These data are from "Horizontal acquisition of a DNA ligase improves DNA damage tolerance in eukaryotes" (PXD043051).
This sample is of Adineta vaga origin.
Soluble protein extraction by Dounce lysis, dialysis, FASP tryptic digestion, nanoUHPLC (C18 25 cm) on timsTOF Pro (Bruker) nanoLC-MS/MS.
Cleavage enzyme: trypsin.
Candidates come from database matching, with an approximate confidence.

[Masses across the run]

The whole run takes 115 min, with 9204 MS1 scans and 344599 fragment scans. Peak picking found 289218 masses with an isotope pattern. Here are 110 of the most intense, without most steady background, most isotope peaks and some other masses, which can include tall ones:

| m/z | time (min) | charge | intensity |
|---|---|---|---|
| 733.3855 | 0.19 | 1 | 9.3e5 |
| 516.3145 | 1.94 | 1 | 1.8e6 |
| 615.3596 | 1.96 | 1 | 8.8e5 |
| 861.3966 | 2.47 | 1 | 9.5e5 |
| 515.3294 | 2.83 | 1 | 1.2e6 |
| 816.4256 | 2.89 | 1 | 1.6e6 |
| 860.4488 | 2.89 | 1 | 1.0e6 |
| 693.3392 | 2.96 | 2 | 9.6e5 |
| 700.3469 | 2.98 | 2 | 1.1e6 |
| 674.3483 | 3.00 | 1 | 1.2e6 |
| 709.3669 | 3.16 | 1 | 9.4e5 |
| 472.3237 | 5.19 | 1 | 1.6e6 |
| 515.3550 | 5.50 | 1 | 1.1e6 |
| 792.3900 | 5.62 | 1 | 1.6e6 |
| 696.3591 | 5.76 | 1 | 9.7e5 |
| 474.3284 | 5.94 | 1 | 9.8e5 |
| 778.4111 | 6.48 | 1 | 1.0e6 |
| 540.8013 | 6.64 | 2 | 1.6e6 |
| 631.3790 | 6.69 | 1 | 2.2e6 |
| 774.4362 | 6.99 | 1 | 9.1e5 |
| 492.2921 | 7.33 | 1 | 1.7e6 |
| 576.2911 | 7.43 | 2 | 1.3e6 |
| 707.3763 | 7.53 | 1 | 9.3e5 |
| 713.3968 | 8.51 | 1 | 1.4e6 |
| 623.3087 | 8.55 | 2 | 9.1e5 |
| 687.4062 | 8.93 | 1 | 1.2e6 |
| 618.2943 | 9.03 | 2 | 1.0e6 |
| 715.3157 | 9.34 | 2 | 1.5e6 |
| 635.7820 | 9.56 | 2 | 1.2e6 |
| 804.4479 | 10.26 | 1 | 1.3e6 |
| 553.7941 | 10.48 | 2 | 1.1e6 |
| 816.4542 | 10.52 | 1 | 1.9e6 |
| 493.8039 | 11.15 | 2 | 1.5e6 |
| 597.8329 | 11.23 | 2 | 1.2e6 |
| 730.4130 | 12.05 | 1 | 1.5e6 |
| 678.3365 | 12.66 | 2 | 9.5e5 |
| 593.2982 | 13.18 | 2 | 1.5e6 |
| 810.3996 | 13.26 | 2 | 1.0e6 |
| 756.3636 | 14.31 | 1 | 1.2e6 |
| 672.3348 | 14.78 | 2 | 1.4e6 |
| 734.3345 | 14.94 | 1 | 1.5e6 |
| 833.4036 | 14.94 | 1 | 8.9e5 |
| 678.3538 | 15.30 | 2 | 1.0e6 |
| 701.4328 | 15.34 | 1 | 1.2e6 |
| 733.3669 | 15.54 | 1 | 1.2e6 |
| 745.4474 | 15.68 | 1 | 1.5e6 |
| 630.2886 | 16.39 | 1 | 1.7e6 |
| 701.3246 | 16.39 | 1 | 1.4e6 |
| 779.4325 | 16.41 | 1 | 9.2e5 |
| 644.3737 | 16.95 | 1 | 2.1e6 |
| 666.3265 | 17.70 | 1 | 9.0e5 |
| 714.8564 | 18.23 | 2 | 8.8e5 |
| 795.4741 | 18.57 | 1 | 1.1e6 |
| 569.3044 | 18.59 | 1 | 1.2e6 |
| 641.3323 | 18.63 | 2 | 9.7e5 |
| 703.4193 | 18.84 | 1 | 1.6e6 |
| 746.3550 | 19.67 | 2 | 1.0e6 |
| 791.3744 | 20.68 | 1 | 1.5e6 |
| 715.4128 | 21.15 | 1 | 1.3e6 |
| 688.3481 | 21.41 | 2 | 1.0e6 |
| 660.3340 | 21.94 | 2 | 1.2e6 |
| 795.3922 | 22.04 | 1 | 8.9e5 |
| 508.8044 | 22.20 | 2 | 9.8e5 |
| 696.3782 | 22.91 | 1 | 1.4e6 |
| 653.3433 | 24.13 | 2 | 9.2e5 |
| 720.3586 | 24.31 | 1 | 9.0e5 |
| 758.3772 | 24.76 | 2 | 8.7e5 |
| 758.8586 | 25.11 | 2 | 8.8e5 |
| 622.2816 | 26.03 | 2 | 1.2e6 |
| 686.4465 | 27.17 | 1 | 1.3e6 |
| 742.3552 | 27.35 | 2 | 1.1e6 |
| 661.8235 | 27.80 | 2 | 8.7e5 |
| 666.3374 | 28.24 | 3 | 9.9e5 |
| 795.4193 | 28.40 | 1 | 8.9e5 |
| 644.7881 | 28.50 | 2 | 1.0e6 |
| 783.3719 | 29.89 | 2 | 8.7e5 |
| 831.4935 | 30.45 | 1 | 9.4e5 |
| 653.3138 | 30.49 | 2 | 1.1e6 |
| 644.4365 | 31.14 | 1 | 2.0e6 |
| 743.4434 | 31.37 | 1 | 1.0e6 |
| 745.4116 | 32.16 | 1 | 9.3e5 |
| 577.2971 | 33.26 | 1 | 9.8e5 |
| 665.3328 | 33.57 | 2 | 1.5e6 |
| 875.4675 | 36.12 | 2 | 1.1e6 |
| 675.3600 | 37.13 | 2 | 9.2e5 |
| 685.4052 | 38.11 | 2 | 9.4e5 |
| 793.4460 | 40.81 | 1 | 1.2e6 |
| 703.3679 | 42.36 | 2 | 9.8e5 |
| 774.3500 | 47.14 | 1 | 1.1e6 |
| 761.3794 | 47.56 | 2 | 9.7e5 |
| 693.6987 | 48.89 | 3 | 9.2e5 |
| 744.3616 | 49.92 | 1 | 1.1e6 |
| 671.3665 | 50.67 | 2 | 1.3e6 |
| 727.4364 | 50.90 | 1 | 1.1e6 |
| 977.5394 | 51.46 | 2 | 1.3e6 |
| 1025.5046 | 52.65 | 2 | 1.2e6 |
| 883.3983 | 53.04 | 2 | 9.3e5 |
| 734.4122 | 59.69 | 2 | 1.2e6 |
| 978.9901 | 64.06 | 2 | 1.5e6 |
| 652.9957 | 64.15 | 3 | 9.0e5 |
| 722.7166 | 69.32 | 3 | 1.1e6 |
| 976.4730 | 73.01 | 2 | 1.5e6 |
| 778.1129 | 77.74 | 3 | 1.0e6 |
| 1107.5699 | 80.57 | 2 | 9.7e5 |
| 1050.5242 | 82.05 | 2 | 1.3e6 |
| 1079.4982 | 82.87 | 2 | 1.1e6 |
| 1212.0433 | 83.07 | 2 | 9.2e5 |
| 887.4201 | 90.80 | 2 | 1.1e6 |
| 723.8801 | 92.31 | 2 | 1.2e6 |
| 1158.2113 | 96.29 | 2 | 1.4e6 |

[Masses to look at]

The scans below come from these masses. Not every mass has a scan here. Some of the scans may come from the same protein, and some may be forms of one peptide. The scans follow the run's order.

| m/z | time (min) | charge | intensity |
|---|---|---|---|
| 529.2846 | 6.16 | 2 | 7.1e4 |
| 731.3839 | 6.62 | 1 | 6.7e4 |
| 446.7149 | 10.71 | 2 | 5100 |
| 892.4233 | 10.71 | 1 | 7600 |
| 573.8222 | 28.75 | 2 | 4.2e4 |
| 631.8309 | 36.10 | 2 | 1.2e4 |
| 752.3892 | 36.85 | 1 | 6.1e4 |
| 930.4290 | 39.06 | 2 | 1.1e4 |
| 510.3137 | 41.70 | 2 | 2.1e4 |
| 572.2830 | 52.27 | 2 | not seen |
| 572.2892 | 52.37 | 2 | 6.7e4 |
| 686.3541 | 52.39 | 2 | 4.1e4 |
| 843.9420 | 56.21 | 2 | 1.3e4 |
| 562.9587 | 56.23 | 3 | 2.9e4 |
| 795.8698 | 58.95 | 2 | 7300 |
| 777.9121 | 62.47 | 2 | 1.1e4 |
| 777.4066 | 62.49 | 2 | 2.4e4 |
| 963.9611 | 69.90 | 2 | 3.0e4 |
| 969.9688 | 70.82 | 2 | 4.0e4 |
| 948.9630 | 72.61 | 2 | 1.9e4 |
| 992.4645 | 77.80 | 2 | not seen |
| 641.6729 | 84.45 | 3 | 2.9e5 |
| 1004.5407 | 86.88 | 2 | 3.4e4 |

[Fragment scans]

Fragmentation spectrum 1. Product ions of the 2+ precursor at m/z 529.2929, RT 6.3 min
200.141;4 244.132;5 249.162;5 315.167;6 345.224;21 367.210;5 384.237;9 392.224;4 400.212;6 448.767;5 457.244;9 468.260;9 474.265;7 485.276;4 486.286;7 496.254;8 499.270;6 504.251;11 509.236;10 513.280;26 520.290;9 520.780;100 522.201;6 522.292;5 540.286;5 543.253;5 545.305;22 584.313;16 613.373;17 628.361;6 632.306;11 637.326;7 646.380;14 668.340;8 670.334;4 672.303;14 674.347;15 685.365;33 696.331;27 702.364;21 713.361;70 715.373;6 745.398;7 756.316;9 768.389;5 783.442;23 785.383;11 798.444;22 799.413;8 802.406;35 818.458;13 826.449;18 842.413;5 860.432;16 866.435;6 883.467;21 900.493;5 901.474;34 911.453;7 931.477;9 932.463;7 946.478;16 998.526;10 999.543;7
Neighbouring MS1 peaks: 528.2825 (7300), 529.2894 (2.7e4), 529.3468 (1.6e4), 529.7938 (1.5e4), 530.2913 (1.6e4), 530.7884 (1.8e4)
Rank 1: RVQEAEIGR 99%
Marked peaks: 345.224 [y_3] | 367.210 [b_3-17] | 384.237 [b_3] | 457.244 [y_4-17] | 474.265 [y_4] | 496.254 [b_4-17] | 513.280 [b_4] | 520.290 [prec-18^2+] | 520.780 [prec-17^2+] | 545.305 [y_5] | 584.313 [b_5] | 674.347 [y_6] | 685.365 [a_6] | 696.331 [b_6-17] | 713.361 [b_6] | 785.383 [y_7-17] | 798.444 [a_7] | 802.406 [y_7] | 826.449 [b_7] | 866.435 [b_8-17] | 883.467 [b_8] | 901.474 [y_8]

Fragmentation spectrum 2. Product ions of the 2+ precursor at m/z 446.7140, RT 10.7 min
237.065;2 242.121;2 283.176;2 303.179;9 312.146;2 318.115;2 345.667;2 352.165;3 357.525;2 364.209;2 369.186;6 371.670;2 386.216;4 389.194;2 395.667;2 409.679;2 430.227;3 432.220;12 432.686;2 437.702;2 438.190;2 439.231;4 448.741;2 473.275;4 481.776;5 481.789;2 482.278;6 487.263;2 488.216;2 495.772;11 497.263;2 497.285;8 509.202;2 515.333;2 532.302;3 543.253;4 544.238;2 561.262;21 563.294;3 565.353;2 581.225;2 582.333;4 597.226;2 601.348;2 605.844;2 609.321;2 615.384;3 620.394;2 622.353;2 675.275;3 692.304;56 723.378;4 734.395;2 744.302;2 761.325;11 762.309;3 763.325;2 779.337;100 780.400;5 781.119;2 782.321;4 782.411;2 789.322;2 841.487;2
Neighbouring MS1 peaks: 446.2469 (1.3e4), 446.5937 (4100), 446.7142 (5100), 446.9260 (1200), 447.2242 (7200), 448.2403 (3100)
Rank 1: ISMEEQR 95%
Marked peaks: 303.179 [y_2] | 432.220 [y_3] | 437.702 [prec-18^2+] | 543.253 [y_4-18] | 544.238 [y_4-17] | 561.262 [y_4] | 675.275 [y_5-17] | 692.304 [y_5] | 761.325 [y_6-18] | 762.309 [y_6-17] | 779.337 [y_6]

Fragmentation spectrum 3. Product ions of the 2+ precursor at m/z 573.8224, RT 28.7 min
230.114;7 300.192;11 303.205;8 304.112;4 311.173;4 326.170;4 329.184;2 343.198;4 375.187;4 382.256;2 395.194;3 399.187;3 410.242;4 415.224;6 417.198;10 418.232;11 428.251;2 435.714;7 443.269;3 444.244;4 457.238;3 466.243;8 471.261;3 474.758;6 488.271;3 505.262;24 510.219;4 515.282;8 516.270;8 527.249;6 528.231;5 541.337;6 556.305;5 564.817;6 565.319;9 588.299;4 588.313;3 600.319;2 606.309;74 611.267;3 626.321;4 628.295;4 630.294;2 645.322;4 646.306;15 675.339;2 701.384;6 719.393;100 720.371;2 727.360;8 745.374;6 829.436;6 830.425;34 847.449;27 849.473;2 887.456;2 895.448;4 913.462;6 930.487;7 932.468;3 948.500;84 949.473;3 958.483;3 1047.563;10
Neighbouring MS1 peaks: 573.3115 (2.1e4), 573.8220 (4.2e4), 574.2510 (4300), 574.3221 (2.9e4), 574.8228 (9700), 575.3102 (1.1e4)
Rank 1: VVTQLTSDVGK 99%
Marked peaks: 230.114 [int(TQ)] | 300.192 [b_3] | 303.205 [y_3] | 304.112 [int(TSD)] | 311.173 [int(VTQ-18)] | 329.184 [int(VTQ)] | 343.198 [int(TQL)] | 410.242 [b_4-18] | 415.224 [y_8-18^2+] | 417.198 [int(LTSD)] | 418.232 [y_4] | 428.251 [b_4] | 444.244 [int(TQLT)] | 466.243 [y_9-17^2+] | 474.758 [y_9^2+] | 505.262 [y_5] | 515.282 [y_10-18^2+] | 541.337 [b_5] | 564.817 [prec-18^2+] | 565.319 [prec-17^2+] | 588.299 [y_6-18] | 606.309 [y_6] | 701.384 [y_7-18] | 719.393 [y_7] | 829.436 [y_8-18] | 830.425 [y_8-17] | 847.449 [y_8] | 930.487 [y_9-18] | 948.500 [y_9] | 1047.563 [y_10]

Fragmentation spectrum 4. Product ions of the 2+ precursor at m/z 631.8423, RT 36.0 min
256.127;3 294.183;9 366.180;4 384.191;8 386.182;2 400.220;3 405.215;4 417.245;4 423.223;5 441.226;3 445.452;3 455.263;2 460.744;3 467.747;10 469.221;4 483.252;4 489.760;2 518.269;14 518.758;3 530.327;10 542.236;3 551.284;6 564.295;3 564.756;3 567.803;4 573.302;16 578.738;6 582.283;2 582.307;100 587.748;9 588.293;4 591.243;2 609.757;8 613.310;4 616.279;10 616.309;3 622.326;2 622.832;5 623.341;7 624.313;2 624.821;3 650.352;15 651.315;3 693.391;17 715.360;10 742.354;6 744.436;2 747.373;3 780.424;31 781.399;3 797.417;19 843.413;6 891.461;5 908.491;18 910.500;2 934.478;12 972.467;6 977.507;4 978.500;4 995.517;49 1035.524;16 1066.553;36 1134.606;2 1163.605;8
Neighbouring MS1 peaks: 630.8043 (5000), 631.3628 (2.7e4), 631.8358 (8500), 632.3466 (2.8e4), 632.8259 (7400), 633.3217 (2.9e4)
Rank 1: VPASQSYILER 99%
Marked peaks: 256.127 [int(PAS)] | 384.191 [int(PASQ)] | 400.220 [y_3-17] | 417.245 [y_3] | 455.263 [a_5] | 483.252 [b_5] | 530.327 [y_4] | 573.302 [y_10-18^2+] | 582.307 [y_10^2+] | 622.832 [prec-18^2+] | 693.391 [y_5] | 780.424 [y_6] | 891.461 [y_7-17] | 908.491 [y_7] | 977.507 [y_8-18] | 995.517 [y_8] | 1066.553 [y_9] | 1163.605 [y_10]

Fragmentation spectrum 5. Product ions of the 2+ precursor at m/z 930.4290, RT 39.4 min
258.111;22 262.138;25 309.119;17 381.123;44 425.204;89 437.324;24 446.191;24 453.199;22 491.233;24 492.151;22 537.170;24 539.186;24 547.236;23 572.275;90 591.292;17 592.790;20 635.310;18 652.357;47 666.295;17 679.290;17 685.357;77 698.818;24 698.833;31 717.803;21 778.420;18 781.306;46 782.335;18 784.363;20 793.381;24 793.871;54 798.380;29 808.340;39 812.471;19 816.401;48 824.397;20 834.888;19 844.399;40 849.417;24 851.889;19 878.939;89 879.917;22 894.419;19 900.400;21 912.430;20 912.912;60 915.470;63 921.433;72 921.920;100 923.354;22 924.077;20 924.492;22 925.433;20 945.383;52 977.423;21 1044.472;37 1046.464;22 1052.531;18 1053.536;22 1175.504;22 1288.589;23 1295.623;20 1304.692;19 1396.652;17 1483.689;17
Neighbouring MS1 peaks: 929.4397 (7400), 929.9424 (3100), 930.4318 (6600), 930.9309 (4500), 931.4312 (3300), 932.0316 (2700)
Rank 1: SSTTSTNEHIMVFYDK 99%
Marked peaks: 258.111 [b_3-18] | 262.138 [y_2] | 425.204 [y_3] | 446.191 [b_5-18] | 547.236 [b_6-18] | 572.275 [y_4] | 591.292 [y_9^2+] | 679.290 [b_7] | 698.833 [y_11^2+] | 784.363 [y_6-18] | 808.340 [b_8] | 834.888 [y_14-17^2+] | 915.470 [y_7] | 921.433 [prec-18^2+] | 921.920 [prec-17^2+] | 945.383 [b_9] | 1052.531 [y_8] | 1053.536 [y_8 isotope] | 1288.589 [b_12] | 1295.623 [y_10] | 1396.652 [y_11] | 1483.689 [y_12]

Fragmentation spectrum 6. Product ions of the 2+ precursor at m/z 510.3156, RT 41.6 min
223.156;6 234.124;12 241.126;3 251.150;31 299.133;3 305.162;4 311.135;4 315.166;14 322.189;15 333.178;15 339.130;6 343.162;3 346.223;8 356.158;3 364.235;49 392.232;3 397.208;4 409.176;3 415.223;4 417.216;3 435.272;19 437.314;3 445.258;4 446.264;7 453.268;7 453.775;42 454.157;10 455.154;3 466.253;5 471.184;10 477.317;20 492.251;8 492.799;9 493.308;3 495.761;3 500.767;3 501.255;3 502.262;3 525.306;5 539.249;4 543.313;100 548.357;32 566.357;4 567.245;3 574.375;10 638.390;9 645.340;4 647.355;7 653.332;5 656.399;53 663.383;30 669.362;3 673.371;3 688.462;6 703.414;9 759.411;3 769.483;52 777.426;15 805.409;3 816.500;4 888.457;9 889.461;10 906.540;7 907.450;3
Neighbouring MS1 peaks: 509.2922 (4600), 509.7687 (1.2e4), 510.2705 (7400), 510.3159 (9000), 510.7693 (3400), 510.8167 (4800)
Rank 1: LHLLPIEGK 99%
Marked peaks: 223.156 [a_2] | 251.150 [b_2] | 315.166 [y_3-18] | 333.178 [y_3] | 346.223 [b_3-18] | 364.235 [b_3] | 397.208 [int(PIEG)] | 437.314 [int(LLPI)] | 445.258 [y_8-17^2+] | 446.264 [y_4] | 453.775 [y_8^2+] | 477.317 [b_4] | 525.306 [y_5-18] | 543.313 [y_5] | 574.375 [b_5] | 638.390 [y_6-18] | 656.399 [y_6] | 769.483 [y_7] | 816.500 [b_7] | 906.540 [y_8]

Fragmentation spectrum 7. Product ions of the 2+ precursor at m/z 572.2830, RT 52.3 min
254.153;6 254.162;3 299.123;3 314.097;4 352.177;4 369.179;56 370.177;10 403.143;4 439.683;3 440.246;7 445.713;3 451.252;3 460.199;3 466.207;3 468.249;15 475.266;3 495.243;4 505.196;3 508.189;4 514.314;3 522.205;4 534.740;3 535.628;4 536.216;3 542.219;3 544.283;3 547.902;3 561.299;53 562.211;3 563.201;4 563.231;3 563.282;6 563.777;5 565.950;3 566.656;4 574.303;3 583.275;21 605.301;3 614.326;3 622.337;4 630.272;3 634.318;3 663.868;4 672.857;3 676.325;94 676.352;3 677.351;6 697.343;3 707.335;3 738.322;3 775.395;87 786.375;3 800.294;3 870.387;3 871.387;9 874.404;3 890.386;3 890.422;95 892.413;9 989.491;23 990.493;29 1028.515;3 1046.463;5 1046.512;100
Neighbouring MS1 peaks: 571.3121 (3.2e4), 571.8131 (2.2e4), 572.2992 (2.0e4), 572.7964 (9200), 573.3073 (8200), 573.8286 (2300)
Rank 1: PGVDVDSEAVR 99%
Marked peaks: 254.153 [b_3] | 369.179 [b_4] | 445.713 [y_8^2+] | 468.249 [b_5] | 495.243 [y_9^2+] | 544.283 [y_5-17] | 561.299 [y_5] | 563.282 [prec-18^2+] | 563.777 [prec-17^2+] | 583.275 [b_6] | 676.325 [y_6] | 775.395 [y_7] | 870.387 [b_9] | 890.422 [y_8] | 989.491 [y_9] | 1028.515 [y_10-18] | 1046.512 [y_10]

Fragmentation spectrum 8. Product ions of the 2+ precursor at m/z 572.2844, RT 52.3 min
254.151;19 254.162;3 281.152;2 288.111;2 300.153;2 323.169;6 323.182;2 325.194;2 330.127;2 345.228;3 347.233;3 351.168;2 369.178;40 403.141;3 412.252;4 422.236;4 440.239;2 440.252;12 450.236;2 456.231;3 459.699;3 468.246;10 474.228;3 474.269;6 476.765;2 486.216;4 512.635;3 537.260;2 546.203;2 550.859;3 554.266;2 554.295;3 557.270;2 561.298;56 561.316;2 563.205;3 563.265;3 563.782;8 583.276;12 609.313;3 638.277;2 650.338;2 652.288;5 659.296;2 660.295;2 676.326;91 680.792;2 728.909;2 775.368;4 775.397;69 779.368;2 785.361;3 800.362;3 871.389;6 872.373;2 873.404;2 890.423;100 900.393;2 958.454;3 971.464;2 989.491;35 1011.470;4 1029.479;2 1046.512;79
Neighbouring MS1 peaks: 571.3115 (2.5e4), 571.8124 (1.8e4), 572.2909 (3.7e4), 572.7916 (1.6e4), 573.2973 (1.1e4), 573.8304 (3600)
The same precursor as scan 7 and at about the same time. The peaks in common include scan 7's b_5, b_6, y_5, y_6, y_7, y_8, y_9 and y_10.
Rank 1: PGVDVDSEAVR 99%
Marked peaks: 254.151 [b_3] | 281.152 [y_5^2+] | 300.153 [int(EAV)] | 345.228 [y_3] | 351.168 [b_4-18] | 369.178 [b_4] | 440.252 [a_5] | 450.236 [b_5-18] | 468.246 [b_5] | 474.269 [y_4] | 561.298 [y_5] | 583.276 [b_6] | 652.288 [b_7-18] | 659.296 [y_6-17] | 676.326 [y_6] | 775.397 [y_7] | 873.404 [y_8-17] | 890.423 [y_8] | 989.491 [y_9] | 1029.479 [y_10-17] | 1046.512 [y_10]

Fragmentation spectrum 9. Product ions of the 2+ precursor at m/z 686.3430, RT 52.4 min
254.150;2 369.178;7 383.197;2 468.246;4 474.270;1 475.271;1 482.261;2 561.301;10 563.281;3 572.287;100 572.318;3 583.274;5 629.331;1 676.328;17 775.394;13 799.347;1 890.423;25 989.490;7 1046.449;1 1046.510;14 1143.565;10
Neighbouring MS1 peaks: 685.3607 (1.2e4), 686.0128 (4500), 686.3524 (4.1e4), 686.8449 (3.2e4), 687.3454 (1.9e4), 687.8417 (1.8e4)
Relative to scan 8, this peptide measures about 228.12 Da heavier. The two peak together, so the shorter may have broken off the longer in the ion source. The peaks in common include that scan's y_4, y_5, y_6, y_7, y_8, y_9 and y_10. Moved by the same mass: that scan's b_3 to 482.261 (b_5 here).
Rank 1: DLPGVDVDSEAVR 99%
Marked peaks: 254.150 [int(PGV)] | 369.178 [int(PGVD)] | 383.197 [b_4] | 468.246 [int(PGVDV)] | 474.270 [y_4] | 482.261 [b_5] | 561.301 [y_5] | 563.281 [y_11-18^2+] | 572.287 [y_11^2+] | 583.274 [int(PGVDVD)] | 676.328 [y_6] | 775.394 [y_7] | 890.423 [y_8] | 989.490 [y_9] | 1046.510 [y_10] | 1143.565 [y_11]

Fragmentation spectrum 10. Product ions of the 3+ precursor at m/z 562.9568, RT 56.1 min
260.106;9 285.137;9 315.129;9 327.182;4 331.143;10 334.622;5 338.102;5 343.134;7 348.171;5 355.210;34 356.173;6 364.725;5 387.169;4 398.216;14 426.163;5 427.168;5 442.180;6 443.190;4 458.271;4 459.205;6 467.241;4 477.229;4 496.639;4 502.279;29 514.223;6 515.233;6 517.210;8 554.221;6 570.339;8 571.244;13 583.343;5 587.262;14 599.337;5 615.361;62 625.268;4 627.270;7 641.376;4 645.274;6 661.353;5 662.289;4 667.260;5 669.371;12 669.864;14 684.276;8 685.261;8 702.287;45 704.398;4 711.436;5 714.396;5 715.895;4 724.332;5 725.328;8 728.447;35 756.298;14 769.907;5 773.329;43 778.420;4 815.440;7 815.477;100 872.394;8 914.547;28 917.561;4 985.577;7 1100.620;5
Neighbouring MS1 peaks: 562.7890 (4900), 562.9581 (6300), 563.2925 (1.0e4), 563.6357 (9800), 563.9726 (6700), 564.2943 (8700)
Rank 1: MQAQQDAVSLIFHAK 99%
Marked peaks: 260.106 [b_2] | 285.137 [int(FH)] | 315.129 [int(QDA)] | 331.143 [b_3] | 355.210 [y_3] | 356.173 [int(FHA)] | 364.725 [y_6^2+] | 398.216 [int(IFH)] | 442.180 [b_4-17] | 443.190 [int(AQQD)] | 459.205 [b_4] | 502.279 [y_4] | 587.262 [b_5] | 615.361 [y_5] | 669.864 [y_12-18^2+] | 684.276 [b_6-18] | 685.261 [b_6-17] | 702.287 [b_6] | 714.396 [y_13^2+] | 728.447 [y_6] | 756.298 [b_7-17] | 769.907 [y_14-17^2+] | 773.329 [b_7] | 778.420 [y_14^2+] | 815.477 [y_7] | 872.394 [b_8] | 914.547 [y_8] | 985.577 [y_9] | 1100.620 [y_10]

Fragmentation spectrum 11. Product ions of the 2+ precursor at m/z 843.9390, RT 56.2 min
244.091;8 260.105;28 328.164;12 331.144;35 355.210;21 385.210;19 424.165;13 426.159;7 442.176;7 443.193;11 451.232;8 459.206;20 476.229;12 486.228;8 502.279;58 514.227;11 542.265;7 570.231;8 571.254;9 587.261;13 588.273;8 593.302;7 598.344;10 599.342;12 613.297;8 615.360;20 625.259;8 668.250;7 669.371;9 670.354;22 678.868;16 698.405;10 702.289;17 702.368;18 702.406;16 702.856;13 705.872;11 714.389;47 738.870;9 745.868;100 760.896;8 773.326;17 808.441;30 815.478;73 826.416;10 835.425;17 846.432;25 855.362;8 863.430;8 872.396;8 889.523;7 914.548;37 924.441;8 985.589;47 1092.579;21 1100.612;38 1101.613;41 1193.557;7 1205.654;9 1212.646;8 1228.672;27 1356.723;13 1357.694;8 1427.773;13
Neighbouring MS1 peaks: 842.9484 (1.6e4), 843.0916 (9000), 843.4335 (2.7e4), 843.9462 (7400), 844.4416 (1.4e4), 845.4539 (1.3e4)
Same neutral mass as scan 10, in a different charge state and at about the same time. The peaks in common include scan 10's y_3, y_4, y_5, y_7, y_8, y_9, y_10 and y_13^2+.
Rank 1: MQAQQDAVSLIFHAK 99%
Marked peaks: 244.091 [int(QD)] | 260.105 [b_2] | 328.164 [int(QAQ)] | 331.144 [b_3] | 355.210 [y_3] | 442.176 [b_4-17] | 459.206 [b_4] | 502.279 [y_4] | 570.231 [b_5-17] | 587.261 [b_5] | 615.360 [y_5] | 670.354 [y_12-17^2+] | 678.868 [y_12^2+] | 702.289 [b_6] | 705.872 [y_13-17^2+] | 714.389 [y_13^2+] | 773.326 [b_7] | 815.478 [y_7] | 835.425 [prec-17^2+] | 855.362 [b_8-17] | 872.396 [b_8] | 914.548 [y_8] | 985.589 [y_9] | 1100.612 [y_10] | 1101.613 [y_10 isotope] | 1228.672 [y_11] | 1356.723 [y_12] | 1427.773 [y_13]

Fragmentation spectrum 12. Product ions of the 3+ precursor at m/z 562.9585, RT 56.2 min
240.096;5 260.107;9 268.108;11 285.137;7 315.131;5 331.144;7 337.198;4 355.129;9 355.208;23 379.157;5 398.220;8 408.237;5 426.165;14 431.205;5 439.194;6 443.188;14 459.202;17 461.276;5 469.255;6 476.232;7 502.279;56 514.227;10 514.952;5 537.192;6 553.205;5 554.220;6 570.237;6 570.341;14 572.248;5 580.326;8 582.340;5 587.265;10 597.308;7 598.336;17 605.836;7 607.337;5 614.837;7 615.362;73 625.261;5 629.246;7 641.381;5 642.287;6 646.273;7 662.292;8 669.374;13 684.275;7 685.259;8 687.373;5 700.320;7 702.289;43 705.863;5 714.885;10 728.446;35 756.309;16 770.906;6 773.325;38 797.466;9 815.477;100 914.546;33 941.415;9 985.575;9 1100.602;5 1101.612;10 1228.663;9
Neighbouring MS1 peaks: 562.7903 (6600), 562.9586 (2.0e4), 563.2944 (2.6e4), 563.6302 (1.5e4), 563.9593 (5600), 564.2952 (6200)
Same precursor as scan 10 and at about the same time. Recurring here: scan 10's y_3, y_4, y_5, y_6, y_7, y_8, y_9 and y_10.
Rank 1: MQAQQDAVSLIFHAK 99%
Marked peaks: 260.107 [b_2] | 285.137 [int(FH)] | 315.131 [int(QDA)] | 331.144 [b_3] | 337.198 [y_3-18] | 355.208 [y_3] | 398.220 [int(IFH)] | 408.237 [y_7^2+] | 431.205 [a_4] | 443.188 [int(AQQD)] | 459.202 [b_4] | 461.276 [int(SLIF)] | 469.255 [int(IFHA)] | 502.279 [y_4] | 570.237 [b_5-17] | 587.265 [b_5] | 598.336 [y_5-17] | 605.836 [y_11-18^2+] | 614.837 [y_11^2+] | 615.362 [y_5] | 684.275 [b_6-18] | 685.259 [b_6-17] | 702.289 [b_6] | 705.863 [y_13-17^2+] | 728.446 [y_6] | 756.309 [b_7-17] | 773.325 [b_7] | 797.466 [y_7-18] | 815.477 [y_7] | 914.546 [y_8] | 941.415 [b_9-18] | 985.575 [y_9] | 1100.602 [y_10] | 1228.663 [y_11]

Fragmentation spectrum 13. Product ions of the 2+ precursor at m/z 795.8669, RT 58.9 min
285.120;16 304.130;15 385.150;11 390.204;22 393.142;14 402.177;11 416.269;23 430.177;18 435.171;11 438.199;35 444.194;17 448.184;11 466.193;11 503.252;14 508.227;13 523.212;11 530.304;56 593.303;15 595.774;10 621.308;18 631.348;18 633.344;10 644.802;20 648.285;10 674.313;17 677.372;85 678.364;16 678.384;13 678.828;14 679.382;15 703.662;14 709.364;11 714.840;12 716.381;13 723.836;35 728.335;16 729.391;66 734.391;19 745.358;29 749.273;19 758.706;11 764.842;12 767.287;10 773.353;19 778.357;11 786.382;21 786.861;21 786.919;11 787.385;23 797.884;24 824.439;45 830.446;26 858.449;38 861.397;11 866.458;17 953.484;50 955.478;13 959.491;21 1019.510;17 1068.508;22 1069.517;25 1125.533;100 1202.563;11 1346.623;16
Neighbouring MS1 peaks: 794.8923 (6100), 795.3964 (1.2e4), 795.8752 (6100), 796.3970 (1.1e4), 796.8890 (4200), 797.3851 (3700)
Rank 1: GSTGYGDEFFNQIR 99%
Marked peaks: 285.120 [b_4-18] | 393.142 [int(GYGD)] | 438.199 [a_5] | 448.184 [b_5-18] | 466.193 [b_5] | 523.212 [b_6] | 530.304 [y_4] | 644.802 [y_10^2+] | 677.372 [y_5] | 723.836 [y_12^2+] | 749.273 [b_8-18] | 767.287 [b_8] | 786.861 [prec-18^2+] | 824.439 [y_6] | 953.484 [y_7] | 1068.508 [y_8] | 1069.517 [y_8 isotope] | 1125.533 [y_9]

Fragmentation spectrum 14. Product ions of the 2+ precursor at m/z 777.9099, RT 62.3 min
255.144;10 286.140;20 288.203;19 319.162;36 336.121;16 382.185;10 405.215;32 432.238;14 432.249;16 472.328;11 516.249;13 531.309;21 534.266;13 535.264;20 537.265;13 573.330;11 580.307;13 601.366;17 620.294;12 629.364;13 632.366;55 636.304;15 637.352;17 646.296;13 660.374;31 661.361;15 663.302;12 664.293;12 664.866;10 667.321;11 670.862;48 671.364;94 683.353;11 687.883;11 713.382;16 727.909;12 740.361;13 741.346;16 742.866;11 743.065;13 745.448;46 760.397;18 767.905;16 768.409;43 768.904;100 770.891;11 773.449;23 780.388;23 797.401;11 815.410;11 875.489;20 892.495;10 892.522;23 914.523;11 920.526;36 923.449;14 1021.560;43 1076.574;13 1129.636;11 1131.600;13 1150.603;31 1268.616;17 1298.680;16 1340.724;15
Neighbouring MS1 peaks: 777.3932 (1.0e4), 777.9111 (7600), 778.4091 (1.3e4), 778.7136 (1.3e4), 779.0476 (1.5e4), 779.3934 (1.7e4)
Rank 1: EKFEEFITVIN(+0.98)GK 90%
Marked peaks: 286.140 [int(IN(+0.98)G)] | 319.162 [y_3] | 405.215 [b_3] | 432.249 [y_4] | 516.249 [b_4-18] | 531.309 [y_5] | 534.266 [b_4] | 632.366 [y_6] | 663.302 [b_5] | 713.382 [y_12^2+] | 745.448 [y_7] | 768.904 [prec-18^2+] | 875.489 [y_8-17] | 892.522 [y_8] | 923.449 [b_7] | 1021.560 [y_9] | 1150.603 [y_10]

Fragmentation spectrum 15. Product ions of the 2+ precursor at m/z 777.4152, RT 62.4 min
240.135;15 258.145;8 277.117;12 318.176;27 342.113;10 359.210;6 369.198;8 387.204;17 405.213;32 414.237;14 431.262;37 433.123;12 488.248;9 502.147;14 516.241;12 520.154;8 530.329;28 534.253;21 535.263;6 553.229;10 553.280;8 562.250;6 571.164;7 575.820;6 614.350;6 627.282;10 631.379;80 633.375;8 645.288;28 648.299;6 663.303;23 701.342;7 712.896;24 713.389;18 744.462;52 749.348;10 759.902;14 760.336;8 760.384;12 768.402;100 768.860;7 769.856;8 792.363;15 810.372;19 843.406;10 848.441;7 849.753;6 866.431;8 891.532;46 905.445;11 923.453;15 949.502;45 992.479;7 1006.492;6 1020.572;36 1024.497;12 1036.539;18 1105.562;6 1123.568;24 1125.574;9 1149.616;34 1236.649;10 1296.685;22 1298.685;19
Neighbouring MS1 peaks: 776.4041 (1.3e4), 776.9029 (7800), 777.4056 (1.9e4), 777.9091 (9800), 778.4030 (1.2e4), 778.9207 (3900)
Relative to scan 14, the neutral mass is about 0.99 Da lighter. The peaks in common include scan 14's b_3, b_5 and b_7. Moved by the same mass: scan 14's y_3 to 318.176, y_4 to 431.262, y_5 to 530.329, y_6 to 631.379, y_7 to 744.462.
Rank 1: EKFEEFITVINGK 99%
Marked peaks: 240.135 [b_2-18] | 258.145 [b_2] | 277.117 [int(FE)] | 318.176 [y_3] | 387.204 [b_3-18] | 405.213 [b_3] | 414.237 [y_4-17] | 431.262 [y_4] | 516.241 [b_4-18] | 530.329 [y_5] | 534.253 [b_4] | 553.229 [int(FEEF)] | 553.280 [b_9-18^2+] | 614.350 [y_6-17] | 631.379 [y_6] | 645.288 [b_5-18] | 663.303 [b_5] | 712.896 [y_12^2+] | 744.462 [y_7] | 768.402 [prec-18^2+] | 792.363 [b_6-18] | 810.372 [b_6] | 891.532 [y_8] | 905.445 [b_7-18] | 923.453 [b_7] | 1006.492 [b_8-18] | 1020.572 [y_9] | 1024.497 [b_8] | 1105.562 [b_9-18] | 1123.568 [b_9] | 1149.616 [y_10] | 1236.649 [b_10] | 1296.685 [y_11]

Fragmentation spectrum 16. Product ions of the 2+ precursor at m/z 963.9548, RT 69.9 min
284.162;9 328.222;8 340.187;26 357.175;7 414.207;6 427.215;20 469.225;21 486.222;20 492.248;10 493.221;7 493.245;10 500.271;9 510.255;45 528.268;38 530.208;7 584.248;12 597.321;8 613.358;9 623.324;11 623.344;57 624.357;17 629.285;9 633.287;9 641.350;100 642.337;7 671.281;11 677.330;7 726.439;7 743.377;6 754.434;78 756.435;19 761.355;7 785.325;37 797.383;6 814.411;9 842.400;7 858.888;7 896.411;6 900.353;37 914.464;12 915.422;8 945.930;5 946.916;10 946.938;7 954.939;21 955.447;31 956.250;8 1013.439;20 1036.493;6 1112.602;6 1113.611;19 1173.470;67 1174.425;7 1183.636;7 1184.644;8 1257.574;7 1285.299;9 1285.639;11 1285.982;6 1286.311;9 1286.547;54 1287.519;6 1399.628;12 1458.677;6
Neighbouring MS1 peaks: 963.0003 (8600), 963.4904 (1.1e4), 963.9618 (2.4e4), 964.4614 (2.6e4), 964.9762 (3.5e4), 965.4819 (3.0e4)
Rank 1: PLESTIIC(+57.02)IDNSDFM(+15.99)R 99%
Marked peaks: 328.222 [int(TII)] | 340.187 [b_3] | 427.215 [b_4] | 469.225 [y_3] | 500.271 [a_5] | 510.255 [b_5-18] | 528.268 [b_5] | 584.248 [y_4] | 613.358 [a_6] | 623.344 [b_6-18] | 641.350 [b_6] | 671.281 [y_5] | 726.439 [a_7] | 754.434 [b_7] | 785.325 [y_6] | 858.888 [y_14^2+] | 900.353 [y_7] | 914.464 [b_8] | 915.422 [y_15^2+] | 954.939 [prec-18^2+] | 955.447 [prec-17^2+] | 1013.439 [y_8] | 1173.470 [y_9] | 1286.547 [y_10] | 1399.628 [y_11] | 1458.677 [b_13]

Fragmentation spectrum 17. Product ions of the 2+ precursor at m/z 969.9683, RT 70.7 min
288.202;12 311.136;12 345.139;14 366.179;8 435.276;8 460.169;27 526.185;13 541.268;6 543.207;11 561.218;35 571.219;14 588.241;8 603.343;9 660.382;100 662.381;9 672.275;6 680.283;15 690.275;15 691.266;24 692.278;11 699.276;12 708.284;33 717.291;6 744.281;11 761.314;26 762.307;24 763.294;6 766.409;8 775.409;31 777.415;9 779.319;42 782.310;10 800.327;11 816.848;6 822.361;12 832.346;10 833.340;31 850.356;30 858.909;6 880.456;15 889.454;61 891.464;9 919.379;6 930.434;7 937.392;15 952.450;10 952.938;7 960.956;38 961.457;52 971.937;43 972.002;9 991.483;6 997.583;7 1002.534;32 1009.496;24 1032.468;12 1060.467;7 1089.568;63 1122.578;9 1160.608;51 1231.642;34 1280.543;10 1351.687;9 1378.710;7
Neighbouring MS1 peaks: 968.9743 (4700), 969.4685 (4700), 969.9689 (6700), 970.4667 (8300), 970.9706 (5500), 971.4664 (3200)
Rank 1: (+27.99)-QSTDTFAASLNDPQFLR 60% or QS(+27.99)TDTFAASLNDPQFLR 15% or QST(+27.99)DTFAASLNDPQFLR 15%
Localization is not certain.
Marked peaks, taking the likeliest candidate: 288.202 [y_2] | 345.139 [b_3] | 435.276 [y_3] | 460.169 [b_4] | 543.207 [b_5-18] | 561.218 [b_5] | 660.382 [y_5] | 680.283 [a_6] | 690.275 [b_6-18] | 708.284 [b_6] | 761.314 [b_7-18] | 775.409 [y_6] | 779.319 [b_7] | 822.361 [a_8] | 832.346 [b_8-18] | 833.340 [b_8-17] | 850.356 [b_8] | 889.454 [y_7] | 919.379 [b_9-18] | 937.392 [b_9] | 960.956 [prec-18^2+] | 961.457 [prec-17^2+] | 1002.534 [y_8] | 1032.468 [b_10-18] | 1089.568 [y_9] | 1160.608 [y_10] | 1231.642 [y_11] | 1378.710 [y_12]

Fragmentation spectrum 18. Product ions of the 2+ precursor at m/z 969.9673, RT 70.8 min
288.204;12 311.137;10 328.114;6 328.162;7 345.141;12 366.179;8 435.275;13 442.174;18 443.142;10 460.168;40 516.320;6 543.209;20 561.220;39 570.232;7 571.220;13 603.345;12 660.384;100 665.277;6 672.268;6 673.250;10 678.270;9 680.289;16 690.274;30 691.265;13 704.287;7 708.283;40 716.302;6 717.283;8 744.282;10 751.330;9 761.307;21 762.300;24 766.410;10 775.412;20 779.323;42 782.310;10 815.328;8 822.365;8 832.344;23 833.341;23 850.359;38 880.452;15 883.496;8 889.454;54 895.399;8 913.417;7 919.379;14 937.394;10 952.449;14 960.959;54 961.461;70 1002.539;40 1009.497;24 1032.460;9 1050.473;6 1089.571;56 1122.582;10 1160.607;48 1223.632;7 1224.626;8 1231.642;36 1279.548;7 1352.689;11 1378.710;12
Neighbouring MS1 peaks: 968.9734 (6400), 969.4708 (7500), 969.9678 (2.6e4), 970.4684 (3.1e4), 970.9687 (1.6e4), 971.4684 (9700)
Rank 1: (+27.99)-QSTDTFAASLNDPQFLR 60% or QS(+27.99)TDTFAASLNDPQFLR 15% or QST(+27.99)DTFAASLNDPQFLR 15%
Localization is not certain.
Marked peaks, taking the likeliest candidate: 288.204 [y_2] | 328.114 [b_3-17] | 345.141 [b_3] | 435.275 [y_3] | 443.142 [b_4-17] | 460.168 [b_4] | 543.209 [b_5-18] | 561.220 [b_5] | 660.384 [y_5] | 680.289 [a_6] | 690.274 [b_6-18] | 691.265 [b_6-17] | 708.283 [b_6] | 751.330 [a_7] | 761.307 [b_7-18] | 762.300 [b_7-17] | 775.412 [y_6] | 779.323 [b_7] | 822.365 [a_8] | 832.344 [b_8-18] | 833.341 [b_8-18 isotope] | 850.359 [b_8] | 889.454 [y_7] | 919.379 [b_9-18] | 937.394 [b_9] | 960.959 [prec-18^2+] | 961.461 [prec-18^2+ isotope] | 1002.539 [y_8] | 1032.460 [b_10-18] | 1050.473 [b_10] | 1089.571 [y_9] | 1160.607 [y_10] | 1231.642 [y_11] | 1279.548 [b_12] | 1378.710 [y_12]

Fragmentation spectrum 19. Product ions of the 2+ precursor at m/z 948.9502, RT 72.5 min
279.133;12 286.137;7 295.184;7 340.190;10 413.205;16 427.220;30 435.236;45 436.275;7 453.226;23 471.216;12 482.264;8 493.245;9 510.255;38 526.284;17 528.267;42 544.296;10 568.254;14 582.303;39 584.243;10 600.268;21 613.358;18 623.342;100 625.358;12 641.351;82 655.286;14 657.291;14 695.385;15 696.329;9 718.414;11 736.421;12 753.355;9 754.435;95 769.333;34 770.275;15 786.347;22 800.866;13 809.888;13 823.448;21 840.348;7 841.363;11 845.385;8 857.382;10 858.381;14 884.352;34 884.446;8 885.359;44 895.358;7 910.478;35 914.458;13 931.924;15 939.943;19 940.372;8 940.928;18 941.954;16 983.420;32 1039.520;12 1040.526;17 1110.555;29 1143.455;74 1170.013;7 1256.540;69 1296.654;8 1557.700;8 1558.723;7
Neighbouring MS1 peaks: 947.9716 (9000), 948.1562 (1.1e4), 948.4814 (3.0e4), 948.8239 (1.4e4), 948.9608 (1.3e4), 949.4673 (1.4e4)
Rank 1: PLESTIIC(+57.02)VDNSDFMR 99%
Marked peaks: 340.190 [b_3] | 427.220 [b_4] | 453.226 [y_3] | 510.255 [b_5-18] | 528.267 [b_5] | 568.254 [y_4] | 613.358 [a_6] | 623.342 [b_6-18] | 641.351 [b_6] | 655.286 [y_5] | 736.421 [b_7-18] | 754.435 [b_7] | 769.333 [y_6] | 884.352 [y_7] | 914.458 [b_8] | 939.943 [prec-18^2+] | 983.420 [y_8] | 1110.555 [b_10-18] | 1143.455 [y_9] | 1256.540 [y_10] | 1557.700 [y_13]

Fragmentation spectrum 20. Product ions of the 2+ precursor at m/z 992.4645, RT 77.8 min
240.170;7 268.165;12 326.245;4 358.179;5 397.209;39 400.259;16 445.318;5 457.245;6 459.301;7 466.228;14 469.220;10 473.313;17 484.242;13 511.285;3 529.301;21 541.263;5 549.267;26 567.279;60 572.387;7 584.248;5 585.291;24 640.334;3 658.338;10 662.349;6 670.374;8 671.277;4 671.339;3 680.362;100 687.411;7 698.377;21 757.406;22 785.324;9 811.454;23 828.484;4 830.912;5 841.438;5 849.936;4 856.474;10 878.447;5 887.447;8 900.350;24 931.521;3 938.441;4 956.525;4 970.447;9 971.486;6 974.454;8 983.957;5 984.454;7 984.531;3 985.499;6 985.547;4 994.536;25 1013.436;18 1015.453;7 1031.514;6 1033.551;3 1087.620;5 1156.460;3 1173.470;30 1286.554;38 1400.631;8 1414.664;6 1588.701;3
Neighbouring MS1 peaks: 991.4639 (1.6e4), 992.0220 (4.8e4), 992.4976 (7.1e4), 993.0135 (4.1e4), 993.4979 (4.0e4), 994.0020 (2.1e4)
Against scan 16, this peptide measures about 57.02 Da heavier. Recurring here: scan 16's y_3, y_4, y_5, y_6, y_7, y_8, y_9 and y_10. Moved by the same mass: scan 16's b_3 to 397.209, b_4 to 484.242, b_5 to 585.291, b_6 to 698.377, b_7 to 811.454.
Rank 1: (+57.02)-PLESTIIC(+57.02)IDNSDFM(+15.99)R 75%
Marked peaks: 240.170 [a_2] | 268.165 [b_2] | 397.209 [b_3] | 466.228 [b_4-18] | 469.220 [y_3] | 484.242 [b_4] | 567.279 [b_5-18] | 584.248 [y_4] | 585.291 [b_5] | 670.374 [a_6] | 671.277 [y_5] | 680.362 [b_6-18] | 698.377 [b_6] | 785.324 [y_6] | 811.454 [b_7] | 900.350 [y_7] | 971.486 [b_8] | 983.957 [prec-17^2+] | 984.454 [prec-17^2+ isotope] | 1013.436 [y_8] | 1173.470 [y_9] | 1286.554 [y_10]

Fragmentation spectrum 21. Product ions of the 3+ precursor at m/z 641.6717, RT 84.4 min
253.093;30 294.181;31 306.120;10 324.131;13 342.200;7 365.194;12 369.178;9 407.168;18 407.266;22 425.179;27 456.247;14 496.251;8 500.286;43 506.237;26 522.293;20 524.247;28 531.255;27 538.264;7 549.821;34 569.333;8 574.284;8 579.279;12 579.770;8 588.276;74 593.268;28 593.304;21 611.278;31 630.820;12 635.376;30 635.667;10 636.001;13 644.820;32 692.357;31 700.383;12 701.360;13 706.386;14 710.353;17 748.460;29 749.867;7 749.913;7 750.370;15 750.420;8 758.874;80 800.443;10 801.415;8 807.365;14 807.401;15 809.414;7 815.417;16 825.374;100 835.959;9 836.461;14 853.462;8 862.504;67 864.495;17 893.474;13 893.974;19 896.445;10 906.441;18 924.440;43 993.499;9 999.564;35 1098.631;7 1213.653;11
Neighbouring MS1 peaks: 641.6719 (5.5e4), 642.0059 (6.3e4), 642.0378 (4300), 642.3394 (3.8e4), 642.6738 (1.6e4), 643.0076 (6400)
Rank 1: no confident match

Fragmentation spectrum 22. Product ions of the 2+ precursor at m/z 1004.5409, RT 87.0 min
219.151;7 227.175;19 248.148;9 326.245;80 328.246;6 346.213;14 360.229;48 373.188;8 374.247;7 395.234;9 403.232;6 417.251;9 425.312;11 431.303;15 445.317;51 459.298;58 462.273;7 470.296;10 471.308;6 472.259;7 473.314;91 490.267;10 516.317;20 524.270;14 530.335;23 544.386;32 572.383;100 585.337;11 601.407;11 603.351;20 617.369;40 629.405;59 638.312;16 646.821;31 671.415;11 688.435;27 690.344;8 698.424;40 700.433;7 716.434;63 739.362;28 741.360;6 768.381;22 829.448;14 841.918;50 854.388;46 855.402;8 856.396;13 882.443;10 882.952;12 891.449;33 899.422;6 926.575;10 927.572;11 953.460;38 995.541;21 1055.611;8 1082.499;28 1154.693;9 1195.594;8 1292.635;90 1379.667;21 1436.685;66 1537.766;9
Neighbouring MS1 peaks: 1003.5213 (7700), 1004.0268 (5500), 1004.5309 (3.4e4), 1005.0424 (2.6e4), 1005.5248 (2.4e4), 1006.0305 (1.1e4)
Rank 1: unidentified

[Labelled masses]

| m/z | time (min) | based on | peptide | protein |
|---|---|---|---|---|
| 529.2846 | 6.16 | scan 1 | RVQEAEIGR | a variant or close relative of 26S proteasome non-ATPase regulatory subunit 4 (A0A813V096) |
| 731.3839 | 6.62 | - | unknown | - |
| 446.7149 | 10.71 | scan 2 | ISMEEQR | 26S proteasome non-ATPase regulatory subunit 4 (A0A813V096) |
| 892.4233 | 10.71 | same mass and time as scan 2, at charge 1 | ISMEEQR | 26S proteasome non-ATPase regulatory subunit 4 (A0A813V096) |
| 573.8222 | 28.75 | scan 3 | VVTQLTSDVGK | 26S proteasome non-ATPase regulatory subunit 4 (A0A813V096) |
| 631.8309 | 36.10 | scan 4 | VPASQSYILER | Peptidase S9 prolyl oligopeptidase catalytic domain-containing protein (A0A815K8A4) |
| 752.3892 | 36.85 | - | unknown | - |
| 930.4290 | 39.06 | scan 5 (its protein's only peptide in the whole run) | SSTTSTNEHIMVFYDK | Uncharacterized protein (A0A813NCA7) (rests on one peptide) |
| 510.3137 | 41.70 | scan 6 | LHLLPIEGK | 26S proteasome non-ATPase regulatory subunit 4 (A0A813V096) |
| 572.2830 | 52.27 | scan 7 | PGVDVDSEAVR | 26S proteasome non-ATPase regulatory subunit 4 (A0A813V096) |
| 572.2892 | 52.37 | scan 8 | PGVDVDSEAVR | 26S proteasome non-ATPase regulatory subunit 4 (A0A813V096) |
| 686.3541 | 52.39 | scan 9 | DLPGVDVDSEAVR | 26S proteasome non-ATPase regulatory subunit 4 (A0A813V096) |
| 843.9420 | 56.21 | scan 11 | MQAQQDAVSLIFHAK | 26S proteasome non-ATPase regulatory subunit 4 (A0A813V096) |
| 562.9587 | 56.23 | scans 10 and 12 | MQAQQDAVSLIFHAK | 26S proteasome non-ATPase regulatory subunit 4 (A0A813V096) |
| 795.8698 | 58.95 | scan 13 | GSTGYGDEFFNQIR | Peptidase S9 prolyl oligopeptidase catalytic domain-containing protein (A0A815K8A4) |
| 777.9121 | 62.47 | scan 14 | EKFEEFITVIN(+0.98)GK | 26S proteasome non-ATPase regulatory subunit 4 (A0A813V096) |
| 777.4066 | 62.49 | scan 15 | EKFEEFITVINGK | 26S proteasome non-ATPase regulatory subunit 4 (A0A813V096) |
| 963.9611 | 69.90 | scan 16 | PLESTIIC(+57.02)IDNSDFM(+15.99)R | a variant or close relative of 26S proteasome non-ATPase regulatory subunit 4 (A0A813V096) |
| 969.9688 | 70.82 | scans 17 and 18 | (+27.99)-QSTDTFAASLNDPQFLR (site uncertain) | 26S proteasome non-ATPase regulatory subunit 4 (A0A813V096) |
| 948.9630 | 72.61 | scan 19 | PLESTIIC(+57.02)VDNSDFMR | 26S proteasome non-ATPase regulatory subunit 4 (A0A813V096) |
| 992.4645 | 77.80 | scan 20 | (+57.02)-PLESTIIC(+57.02)IDNSDFM(+15.99)R (uncertain) | a variant or close relative of 26S proteasome non-ATPase regulatory subunit 4 (A0A813V096), if the peptide is right |
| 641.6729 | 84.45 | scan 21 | unknown | - |
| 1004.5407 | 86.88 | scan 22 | unknown | - |

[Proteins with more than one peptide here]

- Scans 1, 2, 3, 6, 7, 8, 9, 10, 11, 12, 14, 15, 16, 17, 18 and 19: 11 peptides of 26S proteasome non-ATPase regulatory subunit 4 (EDS130_LOCUS21575, A0A813V096, Adineta ricciae) or of its close relatives. Scan 20 may belong here too.
- Scans 4 and 13: 2 peptides of Peptidase S9 prolyl oligopeptidase catalytic domain-containing protein (XAT740_LOCUS33541, A0A815K8A4, Adineta ricciae). These scans cover residues 462-475 and 593-603 of its 646 residues.